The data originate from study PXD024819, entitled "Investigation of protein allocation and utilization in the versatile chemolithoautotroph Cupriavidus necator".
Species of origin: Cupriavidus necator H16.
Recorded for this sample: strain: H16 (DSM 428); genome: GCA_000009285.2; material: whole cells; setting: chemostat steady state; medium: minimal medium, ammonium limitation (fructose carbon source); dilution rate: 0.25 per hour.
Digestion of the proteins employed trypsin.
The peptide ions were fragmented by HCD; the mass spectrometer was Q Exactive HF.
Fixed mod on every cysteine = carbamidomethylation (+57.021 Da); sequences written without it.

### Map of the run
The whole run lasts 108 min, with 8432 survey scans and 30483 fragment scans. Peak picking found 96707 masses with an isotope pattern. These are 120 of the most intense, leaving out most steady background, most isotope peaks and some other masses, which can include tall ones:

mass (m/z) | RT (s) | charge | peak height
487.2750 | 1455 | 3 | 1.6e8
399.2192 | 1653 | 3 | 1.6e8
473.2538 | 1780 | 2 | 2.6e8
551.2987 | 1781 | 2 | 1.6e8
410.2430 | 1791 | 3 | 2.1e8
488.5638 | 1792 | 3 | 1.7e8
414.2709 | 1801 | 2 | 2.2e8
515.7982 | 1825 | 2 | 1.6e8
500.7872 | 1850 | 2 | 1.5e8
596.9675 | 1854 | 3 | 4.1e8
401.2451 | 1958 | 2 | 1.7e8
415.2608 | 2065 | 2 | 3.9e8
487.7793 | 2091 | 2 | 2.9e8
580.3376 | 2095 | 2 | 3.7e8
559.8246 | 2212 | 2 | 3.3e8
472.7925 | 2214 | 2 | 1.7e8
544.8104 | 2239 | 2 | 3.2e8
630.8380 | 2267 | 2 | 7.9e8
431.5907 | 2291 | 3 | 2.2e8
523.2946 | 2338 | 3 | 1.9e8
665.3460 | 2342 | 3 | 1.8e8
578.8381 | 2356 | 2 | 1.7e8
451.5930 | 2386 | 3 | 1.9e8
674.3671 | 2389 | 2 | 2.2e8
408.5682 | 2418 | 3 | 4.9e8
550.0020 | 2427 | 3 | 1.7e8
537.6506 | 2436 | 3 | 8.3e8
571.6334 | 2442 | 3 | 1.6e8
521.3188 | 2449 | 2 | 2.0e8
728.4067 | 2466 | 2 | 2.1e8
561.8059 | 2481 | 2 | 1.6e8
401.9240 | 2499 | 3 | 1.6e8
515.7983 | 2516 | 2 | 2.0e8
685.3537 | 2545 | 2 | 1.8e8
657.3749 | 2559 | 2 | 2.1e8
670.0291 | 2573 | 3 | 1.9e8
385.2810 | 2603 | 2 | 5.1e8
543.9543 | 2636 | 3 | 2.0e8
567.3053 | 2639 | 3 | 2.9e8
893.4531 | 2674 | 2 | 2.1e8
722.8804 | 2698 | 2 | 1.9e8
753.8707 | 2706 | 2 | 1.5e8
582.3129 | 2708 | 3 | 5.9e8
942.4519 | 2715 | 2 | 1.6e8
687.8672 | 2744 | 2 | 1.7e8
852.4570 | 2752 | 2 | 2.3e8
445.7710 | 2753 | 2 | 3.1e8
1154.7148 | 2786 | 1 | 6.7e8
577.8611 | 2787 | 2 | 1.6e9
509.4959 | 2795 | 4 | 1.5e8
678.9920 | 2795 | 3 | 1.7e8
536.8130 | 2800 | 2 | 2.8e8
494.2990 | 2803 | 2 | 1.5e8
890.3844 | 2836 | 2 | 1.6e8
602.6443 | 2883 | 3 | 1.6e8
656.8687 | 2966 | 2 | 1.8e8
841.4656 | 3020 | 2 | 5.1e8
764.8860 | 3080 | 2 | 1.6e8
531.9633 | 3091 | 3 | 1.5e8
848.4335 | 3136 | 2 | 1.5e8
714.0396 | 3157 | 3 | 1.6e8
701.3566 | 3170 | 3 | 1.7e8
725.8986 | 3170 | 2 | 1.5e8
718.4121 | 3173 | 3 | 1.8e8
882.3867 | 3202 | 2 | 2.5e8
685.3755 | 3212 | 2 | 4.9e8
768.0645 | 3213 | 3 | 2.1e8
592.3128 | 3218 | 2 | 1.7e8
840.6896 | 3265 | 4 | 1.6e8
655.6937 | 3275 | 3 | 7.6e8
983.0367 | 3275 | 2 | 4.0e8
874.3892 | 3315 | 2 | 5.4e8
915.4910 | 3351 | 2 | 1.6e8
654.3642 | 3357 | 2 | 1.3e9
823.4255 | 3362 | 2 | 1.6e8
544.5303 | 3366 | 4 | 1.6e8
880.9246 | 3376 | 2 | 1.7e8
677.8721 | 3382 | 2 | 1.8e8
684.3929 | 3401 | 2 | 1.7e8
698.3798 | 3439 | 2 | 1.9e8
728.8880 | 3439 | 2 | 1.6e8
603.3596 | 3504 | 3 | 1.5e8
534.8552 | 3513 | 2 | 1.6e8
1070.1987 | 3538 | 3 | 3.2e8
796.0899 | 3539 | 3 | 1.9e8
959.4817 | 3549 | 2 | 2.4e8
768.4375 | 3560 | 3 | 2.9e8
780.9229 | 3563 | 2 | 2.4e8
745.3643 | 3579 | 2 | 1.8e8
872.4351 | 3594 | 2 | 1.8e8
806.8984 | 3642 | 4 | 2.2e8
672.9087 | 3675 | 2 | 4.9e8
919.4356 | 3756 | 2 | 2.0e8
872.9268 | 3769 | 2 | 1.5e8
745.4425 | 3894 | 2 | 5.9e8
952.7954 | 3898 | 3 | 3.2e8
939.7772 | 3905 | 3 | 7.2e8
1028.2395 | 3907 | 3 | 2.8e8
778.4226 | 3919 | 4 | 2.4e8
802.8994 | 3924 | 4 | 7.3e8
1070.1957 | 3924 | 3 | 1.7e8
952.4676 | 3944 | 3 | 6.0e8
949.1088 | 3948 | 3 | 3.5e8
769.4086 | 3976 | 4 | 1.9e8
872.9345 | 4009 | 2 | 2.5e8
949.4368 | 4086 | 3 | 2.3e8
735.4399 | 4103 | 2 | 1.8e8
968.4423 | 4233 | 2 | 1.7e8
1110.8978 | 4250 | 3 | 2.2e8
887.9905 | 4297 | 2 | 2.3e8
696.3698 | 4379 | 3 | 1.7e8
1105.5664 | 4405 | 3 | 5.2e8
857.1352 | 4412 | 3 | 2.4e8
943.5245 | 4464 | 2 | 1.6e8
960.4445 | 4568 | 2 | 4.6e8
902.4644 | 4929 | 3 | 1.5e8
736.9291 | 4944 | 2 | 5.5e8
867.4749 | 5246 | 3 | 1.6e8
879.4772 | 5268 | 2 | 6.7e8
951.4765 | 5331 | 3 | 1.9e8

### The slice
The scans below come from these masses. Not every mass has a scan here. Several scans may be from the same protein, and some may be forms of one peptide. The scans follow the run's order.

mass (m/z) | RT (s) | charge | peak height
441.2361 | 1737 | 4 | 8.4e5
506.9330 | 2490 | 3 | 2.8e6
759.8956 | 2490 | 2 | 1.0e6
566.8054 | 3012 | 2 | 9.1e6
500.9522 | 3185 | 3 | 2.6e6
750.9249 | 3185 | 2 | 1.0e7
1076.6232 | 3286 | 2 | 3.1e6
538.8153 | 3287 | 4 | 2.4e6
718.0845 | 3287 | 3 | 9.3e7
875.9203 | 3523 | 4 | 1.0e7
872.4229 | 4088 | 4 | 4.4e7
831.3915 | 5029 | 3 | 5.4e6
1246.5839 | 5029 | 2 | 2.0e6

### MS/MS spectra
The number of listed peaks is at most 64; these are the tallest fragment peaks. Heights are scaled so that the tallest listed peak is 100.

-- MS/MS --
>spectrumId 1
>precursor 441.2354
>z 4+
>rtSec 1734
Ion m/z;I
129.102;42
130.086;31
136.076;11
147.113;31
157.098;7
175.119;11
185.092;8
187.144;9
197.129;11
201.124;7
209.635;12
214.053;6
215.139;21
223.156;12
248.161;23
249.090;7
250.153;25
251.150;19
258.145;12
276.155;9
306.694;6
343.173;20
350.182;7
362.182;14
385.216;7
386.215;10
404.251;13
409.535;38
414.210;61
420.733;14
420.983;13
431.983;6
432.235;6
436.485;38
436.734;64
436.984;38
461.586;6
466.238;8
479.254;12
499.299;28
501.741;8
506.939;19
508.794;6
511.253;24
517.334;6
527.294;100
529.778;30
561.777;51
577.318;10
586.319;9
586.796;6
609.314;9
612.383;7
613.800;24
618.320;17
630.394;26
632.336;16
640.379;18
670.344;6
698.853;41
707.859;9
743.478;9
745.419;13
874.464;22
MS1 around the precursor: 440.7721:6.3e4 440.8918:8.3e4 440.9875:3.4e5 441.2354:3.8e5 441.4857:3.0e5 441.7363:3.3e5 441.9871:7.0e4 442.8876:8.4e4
Marked peaks:
129.102	y1-H2O
130.086	y1-NH3
147.113	y1
187.144	LT-CO internal
197.129	LT-H2O internal
215.139	LT internal
249.090	TM[Oxidation] internal
258.145	y2-H2O
276.155	y2
343.173	b3
386.215	a4
414.210	b4
436.734	precursor-H2O^4
436.984	precursor-H2O^4 iso1
479.254	y8-CH4SO^2
499.299	a5
511.253	y8^2
527.294	b5
529.778	y9-CH4SO^2
561.777	y9^2
586.319	y10-CH4SO^2
609.314	y10-H2O^2
612.383	a6
618.320	y10^2
632.336	y5
640.379	b6
745.419	y6
874.464	y7
Suggested sequence: ARDALLTM[Oxidation]ELAREEK 99%
Source protein: Transcription termination/antitermination protein NusA (nusA, Q0K9B8)

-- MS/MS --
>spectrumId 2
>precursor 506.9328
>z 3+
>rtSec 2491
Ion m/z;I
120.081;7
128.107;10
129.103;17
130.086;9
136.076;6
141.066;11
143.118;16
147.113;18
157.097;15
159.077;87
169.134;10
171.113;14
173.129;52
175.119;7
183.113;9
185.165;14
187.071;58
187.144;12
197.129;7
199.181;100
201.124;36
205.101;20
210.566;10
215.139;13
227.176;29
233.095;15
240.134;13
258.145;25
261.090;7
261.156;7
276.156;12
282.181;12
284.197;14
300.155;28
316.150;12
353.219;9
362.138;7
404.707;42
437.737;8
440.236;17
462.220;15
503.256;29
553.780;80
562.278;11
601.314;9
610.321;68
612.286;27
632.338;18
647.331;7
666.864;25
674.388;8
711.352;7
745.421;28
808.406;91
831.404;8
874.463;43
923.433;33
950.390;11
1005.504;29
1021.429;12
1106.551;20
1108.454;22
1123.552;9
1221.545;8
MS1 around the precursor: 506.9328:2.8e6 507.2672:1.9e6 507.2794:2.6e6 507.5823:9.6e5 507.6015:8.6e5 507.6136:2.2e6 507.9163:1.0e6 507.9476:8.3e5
Against scan 1, this peptide measures about 243.14 Da lighter. Recurring here: scan 1's y1, y2, y5, y6 and y7.
Marked peaks:
129.103	y1-H2O
130.086	y1-NH3
147.113	y1
159.077	a2
187.071	b2
187.144	LT-CO internal
197.129	LT-H2O internal
205.101	TM-CO internal
215.139	LT internal
233.095	TM internal
258.145	y2-H2O
261.090	ME internal
276.156	y2
300.155	b3
362.138	TME internal
437.737	y7^2
503.256	y8^2
553.780	y9^2
601.314	y10-H2O^2
610.321	y10^2
632.338	y5
666.864	y11^2
745.421	y6
874.463	y7
1005.504	y8
1106.551	y9
Suggested sequence: DALLTMELAREEK 99%
Source protein: Transcription termination/antitermination protein NusA (nusA, Q0K9B8)
Probably mixed in: IIGLSIDPVGDHQR [z=3] - y1 175.119, b2 227.176, b3 284.197, y3 440.236, y5 612.286, y6 711.352, y7 808.406, y8 923.433, y10 1123.552

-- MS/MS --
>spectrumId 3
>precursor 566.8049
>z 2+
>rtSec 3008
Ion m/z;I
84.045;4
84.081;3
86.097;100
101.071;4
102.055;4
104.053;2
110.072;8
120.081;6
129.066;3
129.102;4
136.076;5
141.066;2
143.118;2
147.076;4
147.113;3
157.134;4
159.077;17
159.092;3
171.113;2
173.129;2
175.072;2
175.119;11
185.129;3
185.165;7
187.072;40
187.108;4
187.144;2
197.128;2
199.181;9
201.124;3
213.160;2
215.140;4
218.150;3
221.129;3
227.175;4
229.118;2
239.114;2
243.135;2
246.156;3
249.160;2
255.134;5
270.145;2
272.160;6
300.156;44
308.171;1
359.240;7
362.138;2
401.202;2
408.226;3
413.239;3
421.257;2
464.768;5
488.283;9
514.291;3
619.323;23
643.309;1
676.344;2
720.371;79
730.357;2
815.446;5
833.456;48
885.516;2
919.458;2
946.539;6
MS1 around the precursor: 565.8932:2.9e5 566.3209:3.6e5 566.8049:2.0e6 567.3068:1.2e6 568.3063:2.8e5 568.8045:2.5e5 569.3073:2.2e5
Relative to scan 2, this peptide measures about 386.18 Da lighter. Shared peaks include that scan's b2 and b3. Moved by the same mass: that scan's y5 to 246.156 (y2 here), y6 to 359.240 (y3 here), y7 to 488.283 (y4 here), y8 to 619.323 (y5 here), y9 to 720.371 (y6 here).
Marked peaks:
84.045	immonium E-H2O
86.097	immonium L/I
102.055	immonium E
104.053	immonium M
157.134	AL-CO internal
159.077	a2
175.119	y1
185.129	AL internal
187.072	b2
187.144	LT-CO internal
197.128	LT-H2O internal
199.181	LL-CO internal
215.140	LT internal
227.175	LL internal
243.135	EL internal
246.156	y2
272.160	a3
300.156	b3
359.240	y3
362.138	TME internal
408.226	y7-H2O^2
413.239	b4
464.768	y8-H2O^2
488.283	y4
514.291	b5
619.323	y5
720.371	y6
815.446	y7-H2O
833.456	y7
946.539	y8
Suggested sequence: DALLTMELAR 99%
Source protein: Transcription termination/antitermination protein NusA (nusA, Q0K9B8)

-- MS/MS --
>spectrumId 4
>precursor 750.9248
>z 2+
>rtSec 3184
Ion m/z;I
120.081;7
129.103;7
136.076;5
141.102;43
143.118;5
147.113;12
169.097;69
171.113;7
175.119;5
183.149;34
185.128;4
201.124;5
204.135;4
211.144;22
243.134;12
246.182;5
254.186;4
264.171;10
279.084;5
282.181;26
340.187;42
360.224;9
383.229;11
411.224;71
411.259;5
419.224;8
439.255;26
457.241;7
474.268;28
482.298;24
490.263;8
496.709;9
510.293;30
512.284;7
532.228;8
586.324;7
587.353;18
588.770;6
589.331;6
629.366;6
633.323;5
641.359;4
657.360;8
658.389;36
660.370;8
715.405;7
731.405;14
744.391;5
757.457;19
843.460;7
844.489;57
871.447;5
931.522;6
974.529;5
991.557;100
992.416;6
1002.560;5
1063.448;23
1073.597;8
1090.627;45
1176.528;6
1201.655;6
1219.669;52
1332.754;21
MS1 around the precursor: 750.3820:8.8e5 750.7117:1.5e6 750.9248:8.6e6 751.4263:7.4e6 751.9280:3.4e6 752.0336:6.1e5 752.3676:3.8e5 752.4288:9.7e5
Marked peaks:
120.081	immonium F
129.103	y1-H2O
141.102	a2
143.118	VA-CO internal
147.113	y1
169.097	b2
171.113	VA internal
183.149	PI-CO internal
185.128	AI internal
211.144	PI internal
243.134	IE internal
246.182	y2
254.186	a3
264.171	b3-H2O
282.181	b3
340.187	PIE internal
360.224	y3
383.229	a4
411.224	b4
439.255	PIEV internal
457.241	y4-NH3
474.268	y4
482.298	a5
510.293	b5
586.324	PIEVF internal
587.353	y5
629.366	a6
641.359	y6-NH3
657.360	b6
658.389	y6
715.405	y13^2
744.391	b7
757.457	y7
843.460	b8
844.489	y8
974.529	y9-NH3
991.557	y9
1073.597	y10-NH3
1090.627	y10
1201.655	y11-H2O
1219.669	y11
1332.754	y12
Suggested sequence: APIEVFSVAINNVK 99%
Source protein: Small ribosomal subunit protein uS7 (rpsG, Q0K610)

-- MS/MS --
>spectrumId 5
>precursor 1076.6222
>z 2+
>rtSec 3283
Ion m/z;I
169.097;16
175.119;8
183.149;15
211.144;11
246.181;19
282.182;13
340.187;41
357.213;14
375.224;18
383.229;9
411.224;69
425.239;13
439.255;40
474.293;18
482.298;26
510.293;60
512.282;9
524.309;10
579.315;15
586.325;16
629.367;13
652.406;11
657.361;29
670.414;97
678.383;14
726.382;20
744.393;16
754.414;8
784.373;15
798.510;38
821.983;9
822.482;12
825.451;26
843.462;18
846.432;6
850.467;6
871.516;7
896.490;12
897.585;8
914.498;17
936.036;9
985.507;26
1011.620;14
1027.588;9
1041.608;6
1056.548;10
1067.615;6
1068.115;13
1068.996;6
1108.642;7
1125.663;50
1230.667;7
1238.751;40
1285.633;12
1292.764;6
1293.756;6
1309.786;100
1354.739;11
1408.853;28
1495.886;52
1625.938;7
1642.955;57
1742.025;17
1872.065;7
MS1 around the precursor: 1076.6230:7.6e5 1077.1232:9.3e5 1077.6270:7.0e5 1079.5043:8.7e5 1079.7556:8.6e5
Compared with scan 4, the neutral mass is about 651.39 Da heavier. Shared peaks include that scan's b2, b3, b4, b5, b6, b7, b8 and y2. Moved by the same mass: that scan's y1 to 798.510 (y7 here), y3 to 1011.620 (y9 here), y4 to 1125.663 (y10 here), y5 to 1238.751 (y11 here), y6 to 1309.786 (y12 here).
Marked peaks:
169.097	b2
183.149	PI-CO internal
211.144	PI internal
246.181	y2
282.182	b3
340.187	PIE internal
357.213	y3-H2O
375.224	y3
383.229	a4
411.224	b4
425.239	PVVE internal
439.255	PIEV internal
474.293	y4
482.298	a5
510.293	b5
524.309	PVVEV internal
586.325	PIEVF internal
629.367	a6
652.406	y6-H2O
657.361	b6
670.414	y6
726.382	b7-H2O
744.393	b7
798.510	y7
821.983	y15^2
822.482	y15^2 iso1
825.451	b8-H2O
843.462	b8
871.516	y16^2
896.490	b9-H2O
897.585	y8
914.498	b9
936.036	y17^2
1011.620	y9
1027.588	b10
1067.615	precursor-H2O^2
1068.115	precursor-NH3^2
1108.642	y10-NH3
1125.663	y10
1238.751	y11
1292.764	y12-NH3
1309.786	y12
1354.739	b13
1408.853	y13
1495.886	y14
1625.938	y15-NH3
1642.955	y15
1742.025	y16
Suggested sequence: APIEVFSVAINNVKPVVEVK 99%
Source protein: Small ribosomal subunit protein uS7 (rpsG, Q0K610)

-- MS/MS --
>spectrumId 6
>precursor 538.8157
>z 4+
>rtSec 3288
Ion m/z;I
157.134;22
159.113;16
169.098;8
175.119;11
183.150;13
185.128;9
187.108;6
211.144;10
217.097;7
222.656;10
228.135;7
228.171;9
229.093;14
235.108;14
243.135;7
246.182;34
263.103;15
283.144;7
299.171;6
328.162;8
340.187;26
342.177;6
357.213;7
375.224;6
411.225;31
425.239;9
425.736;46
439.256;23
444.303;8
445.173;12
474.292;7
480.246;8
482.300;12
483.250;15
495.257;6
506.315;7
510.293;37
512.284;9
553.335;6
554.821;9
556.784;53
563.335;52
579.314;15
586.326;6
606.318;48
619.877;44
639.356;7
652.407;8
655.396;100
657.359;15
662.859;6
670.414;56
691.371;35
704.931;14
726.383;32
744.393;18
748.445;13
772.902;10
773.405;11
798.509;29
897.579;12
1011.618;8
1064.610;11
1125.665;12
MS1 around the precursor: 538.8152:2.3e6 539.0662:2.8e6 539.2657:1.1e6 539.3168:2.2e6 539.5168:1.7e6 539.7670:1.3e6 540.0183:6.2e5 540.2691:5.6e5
Same neutral mass as scan 5, at another charge and at about the same time. Shared peaks include scan 5's y2, y3, y4, y6, y7, y8, y9 and y10.
Marked peaks:
157.134	AI-CO internal
159.113	SV-CO internal
169.098	b2
183.150	PI-CO internal
185.128	AI internal
187.108	SV internal
211.144	PI internal
217.097	FS-H2O internal
228.135	IN internal
228.171	y2-H2O
229.093	NN internal
235.108	FS internal
243.135	IE internal
246.182	y2
299.171	AIN internal
328.162	NNV internal
340.187	PIE internal
342.177	INN internal
357.213	y3-H2O
375.224	y3
411.225	b4
425.239	PVVE internal
439.256	PIEV internal
474.292	y4
482.300	a5
506.315	y9^2
510.293	b5
554.821	y10-NH3^2
563.335	y10^2
586.326	PIEVF internal
619.877	y11^2
639.356	b6-H2O
652.407	y6-H2O
655.396	y12^2
657.359	b6
670.414	y6
704.931	y13^2
726.383	b7-H2O
744.393	b7
748.445	y14^2
798.509	y7
897.579	y8
1011.618	y9
1125.665	y10
Suggested sequence: APIEVFSVAINNVKPVVEVK 99%
Source protein: Small ribosomal subunit protein uS7 (rpsG, Q0K610)

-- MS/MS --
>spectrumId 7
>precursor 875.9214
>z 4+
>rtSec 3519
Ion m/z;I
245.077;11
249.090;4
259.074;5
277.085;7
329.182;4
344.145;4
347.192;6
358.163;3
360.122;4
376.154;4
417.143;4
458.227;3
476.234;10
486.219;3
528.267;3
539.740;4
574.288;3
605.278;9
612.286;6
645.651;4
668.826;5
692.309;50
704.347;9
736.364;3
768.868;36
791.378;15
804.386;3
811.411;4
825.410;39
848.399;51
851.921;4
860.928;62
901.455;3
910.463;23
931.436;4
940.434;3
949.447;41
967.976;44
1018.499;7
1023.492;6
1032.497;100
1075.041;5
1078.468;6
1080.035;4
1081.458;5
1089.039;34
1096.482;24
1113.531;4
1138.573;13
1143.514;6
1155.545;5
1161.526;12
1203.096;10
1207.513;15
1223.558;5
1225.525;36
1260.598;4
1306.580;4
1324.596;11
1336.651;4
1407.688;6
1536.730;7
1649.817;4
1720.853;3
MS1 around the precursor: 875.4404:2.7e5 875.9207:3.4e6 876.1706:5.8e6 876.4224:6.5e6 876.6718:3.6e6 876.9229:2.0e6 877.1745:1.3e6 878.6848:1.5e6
Marked peaks:
245.077	DE internal
249.090	M[Oxidation]T internal
259.074	EM[Oxidation]-H2O internal
277.085	EM[Oxidation] internal
329.182	y3-H2O
344.145	DDL internal
347.192	y3
358.163	DEL internal
376.154	VEM[Oxidation] internal
458.227	y4-H2O
476.234	y4
486.219	b5
539.740	y10-H2O^2
574.288	b16^3
605.278	y5
612.286	b11^2
645.651	b18^3
668.826	b12^2
692.309	y6
704.347	b13^2
736.364	b7
768.868	b14^2
791.378	y7
825.410	b15^2
848.399	y8
851.921	b16-H2O^2
860.928	b16^2
901.455	b17-H2O^2
910.463	b17^2
931.436	y9-H2O
949.447	y9
967.976	b18^2
1023.492	b19-H2O^2
1032.497	b19^2
1078.468	y10-H2O
1080.035	b20-H2O^2
1089.039	b20^2
1096.482	y10
1138.573	b21^2
1161.526	y11-CH4SO
1203.096	b22^2
1207.513	y11-H2O
1223.558	b11
1225.525	y11
1260.598	y12-CH4SO
1306.580	y12-H2O
1324.596	y12
1336.651	b12
1407.688	b13
1536.730	b14
1649.817	b15
1720.853	b16
Suggested sequence: LAEGDIHTRDDLAELAVDELVEM[Oxidation]TGVSEEEAK 99%
Source protein: Transcription termination/antitermination protein NusA (nusA, Q0K9B8)

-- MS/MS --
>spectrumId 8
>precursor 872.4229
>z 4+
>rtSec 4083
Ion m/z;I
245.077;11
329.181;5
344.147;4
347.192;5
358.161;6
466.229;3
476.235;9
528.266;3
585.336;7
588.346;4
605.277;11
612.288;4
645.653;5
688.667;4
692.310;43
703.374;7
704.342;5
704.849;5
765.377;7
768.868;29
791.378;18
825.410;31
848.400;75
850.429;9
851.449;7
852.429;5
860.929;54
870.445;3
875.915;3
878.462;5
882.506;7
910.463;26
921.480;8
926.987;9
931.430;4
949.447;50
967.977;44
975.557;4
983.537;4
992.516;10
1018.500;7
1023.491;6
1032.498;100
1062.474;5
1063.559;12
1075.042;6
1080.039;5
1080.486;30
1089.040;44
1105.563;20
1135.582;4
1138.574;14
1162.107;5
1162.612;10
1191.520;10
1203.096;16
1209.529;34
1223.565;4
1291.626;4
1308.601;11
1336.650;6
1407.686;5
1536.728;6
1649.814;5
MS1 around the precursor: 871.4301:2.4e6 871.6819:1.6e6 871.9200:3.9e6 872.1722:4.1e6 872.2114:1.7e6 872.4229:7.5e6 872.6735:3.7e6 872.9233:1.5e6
Marked peaks:
245.077	DE internal
329.181	y3-H2O
344.147	DDL internal
347.192	y3
358.161	DEL internal
476.235	y4
605.277	y5
612.288	b11^2
645.653	b18^3
688.667	b19^3
692.310	y6
704.342	b13^2
704.849	b13^2 iso1
768.868	b14^2
791.378	y7
825.410	b15^2
848.400	y8
860.929	b16^2
910.463	b17^2
931.430	y9-H2O
949.447	y9
967.977	b18^2
1023.491	b19-H2O^2
1032.498	b19^2
1062.474	y10-H2O
1080.039	b20-H2O^2
1080.486	y10
1089.040	b20^2
1138.574	b21^2
1191.520	y11-H2O
1203.096	b22^2
1209.529	y11
1223.565	b11
1308.601	y12
1336.650	b12
1407.686	b13
1536.728	b14
1649.814	b15
Suggested sequence: LAEGDIHTRDDLAELAVDELVEMTGVSEEEAK at M+2 99%
Source protein: Transcription termination/antitermination protein NusA (nusA, Q0K9B8)

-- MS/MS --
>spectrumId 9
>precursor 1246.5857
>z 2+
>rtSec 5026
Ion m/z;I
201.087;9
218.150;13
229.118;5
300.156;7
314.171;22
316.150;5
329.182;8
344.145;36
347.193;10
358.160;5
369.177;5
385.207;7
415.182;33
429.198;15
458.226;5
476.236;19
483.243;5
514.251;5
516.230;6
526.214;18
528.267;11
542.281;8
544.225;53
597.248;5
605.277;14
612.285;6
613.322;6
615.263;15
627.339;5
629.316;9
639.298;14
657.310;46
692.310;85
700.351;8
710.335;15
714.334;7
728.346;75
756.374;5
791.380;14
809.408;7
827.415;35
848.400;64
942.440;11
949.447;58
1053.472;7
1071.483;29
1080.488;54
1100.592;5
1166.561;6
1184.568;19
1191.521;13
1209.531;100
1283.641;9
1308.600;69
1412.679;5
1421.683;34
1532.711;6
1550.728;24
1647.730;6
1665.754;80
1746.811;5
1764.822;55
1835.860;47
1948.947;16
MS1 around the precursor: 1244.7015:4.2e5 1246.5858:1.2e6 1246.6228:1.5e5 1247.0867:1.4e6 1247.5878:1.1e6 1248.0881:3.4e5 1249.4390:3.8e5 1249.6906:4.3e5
Compared with scan 7, this peptide measures about 1008.50 Da lighter. Recurring here: that scan's y3, y4, y5, y6, y7, y8 and y9.
Marked peaks:
201.087	AE internal
218.150	y2
229.118	DL internal
300.156	DLA internal
314.171	LAE internal
316.150	a3
329.182	y3-H2O
344.145	b3
347.193	y3
358.160	DEL internal
385.207	AELA internal
415.182	b4
429.198	DLAE internal
458.226	y4-H2O
476.236	y4
516.230	a5
526.214	b5-H2O
544.225	b5
605.277	y5
629.316	a6
639.298	b6-H2O
657.310	b6
692.310	y6
700.351	a7
710.335	b7-H2O
728.346	b7
791.380	y7
809.408	b8-H2O
827.415	b8
848.400	y8
942.440	b9
949.447	y9
1053.472	b10-H2O
1071.483	b10
1080.488	y10
1166.561	b11-H2O
1184.568	b11
1191.521	y11-H2O
1209.531	y11
1283.641	b12
1308.600	y12
1412.679	b13
1421.683	y13
1532.711	y14-H2O
1550.728	y14
1647.730	y15-H2O
1665.754	y15
1746.811	y16-H2O
1764.822	y16
1835.860	y17
1948.947	y18
Suggested sequence: DDLAELAVDELVEMTGVSEEEAK 99%
Source protein: Transcription termination/antitermination protein NusA (nusA, Q0K9B8)

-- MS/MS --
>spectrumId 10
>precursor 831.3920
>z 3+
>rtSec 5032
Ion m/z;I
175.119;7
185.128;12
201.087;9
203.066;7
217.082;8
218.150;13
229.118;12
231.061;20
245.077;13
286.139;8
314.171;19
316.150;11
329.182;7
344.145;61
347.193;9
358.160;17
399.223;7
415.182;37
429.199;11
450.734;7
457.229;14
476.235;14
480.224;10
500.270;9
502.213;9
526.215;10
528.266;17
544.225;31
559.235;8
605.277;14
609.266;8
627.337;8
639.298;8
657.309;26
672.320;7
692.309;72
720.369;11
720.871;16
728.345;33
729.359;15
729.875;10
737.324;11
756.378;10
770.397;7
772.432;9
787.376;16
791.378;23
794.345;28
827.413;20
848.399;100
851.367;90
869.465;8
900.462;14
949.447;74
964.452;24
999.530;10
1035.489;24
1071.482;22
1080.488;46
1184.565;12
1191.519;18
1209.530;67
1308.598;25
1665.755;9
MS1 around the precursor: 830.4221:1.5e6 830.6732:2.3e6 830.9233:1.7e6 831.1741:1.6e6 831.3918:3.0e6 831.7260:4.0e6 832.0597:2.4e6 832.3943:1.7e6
Same neutral mass as scan 9, in a different charge state and at about the same time. Shared peaks include scan 9's y6, y7, y8, y9, y10, y11, y12 and y15.
Marked peaks:
185.128	LA internal
201.087	AE internal
203.066	a2
217.082	SE internal
218.150	y2
229.118	DL internal
231.061	b2
245.077	DE internal
286.139	AVD internal
314.171	LAE internal
316.150	a3
329.182	y3-H2O
344.145	b3
347.193	y3
358.160	DEL internal
399.223	LAVD internal
415.182	b4
429.199	DLAE internal
457.229	VDEL internal
476.235	y4
526.215	b5-H2O
544.225	b5
605.277	y5
639.298	b6-H2O
657.309	b6
692.309	y6
728.345	b7
791.378	y7
827.413	b8
848.399	y8
949.447	y9
1071.482	b10
1080.488	y10
1184.565	b11
1191.519	y11-H2O
1209.530	y11
1308.598	y12
1665.755	y15
Suggested sequence: DDLAELAVDELVEMTGVSEEEAK 99%
Source protein: Transcription termination/antitermination protein NusA (nusA, Q0K9B8)
Probably mixed in: LCGSGLQAIVSAAQTILLGDTDVAIGGGAESMSR [z=4] - y1 175.119, y4 480.224, y5 609.266, y7 737.324, b8 787.376, y8 794.345, y9 851.367, b9 900.462, y10 964.452, b10 999.530, y11 1035.489

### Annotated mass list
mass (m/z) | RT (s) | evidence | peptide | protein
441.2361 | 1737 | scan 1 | ARDALLTM[Oxidation]ELAREEK | nusA
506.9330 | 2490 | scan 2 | DALLTMELAREEK | nusA
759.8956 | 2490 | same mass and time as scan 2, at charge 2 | DALLTMELAREEK | nusA
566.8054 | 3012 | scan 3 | DALLTMELAR | nusA
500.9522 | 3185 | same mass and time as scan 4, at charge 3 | APIEVFSVAINNVK | rpsG
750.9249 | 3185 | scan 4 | APIEVFSVAINNVK | rpsG
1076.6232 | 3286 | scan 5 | APIEVFSVAINNVKPVVEVK | rpsG
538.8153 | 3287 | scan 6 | APIEVFSVAINNVKPVVEVK | rpsG
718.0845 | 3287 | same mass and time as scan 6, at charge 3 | APIEVFSVAINNVKPVVEVK | rpsG
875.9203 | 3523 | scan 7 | LAEGDIHTRDDLAELAVDELVEM[Oxidation]TGVSEEEAK | nusA
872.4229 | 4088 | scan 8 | LAEGDIHTRDDLAELAVDELVEMTGVSEEEAK at M+2 | nusA
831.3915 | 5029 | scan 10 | DDLAELAVDELVEMTGVSEEEAK | nusA
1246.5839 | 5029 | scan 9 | DDLAELAVDELVEMTGVSEEEAK | nusA

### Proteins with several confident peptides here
- Scans 1, 2, 3, 7, 8, 9 and 10: 5 peptides of Transcription termination/antitermination protein NusA (nusA, Q0K9B8). These scans cover residues 412-426 and 448-479 of its 491 residues.
- Scans 4, 5 and 6: 2 peptides of Small ribosomal subunit protein uS7 (rpsG, Q0K610). These scans cover residues 57-76 of its 156 residues.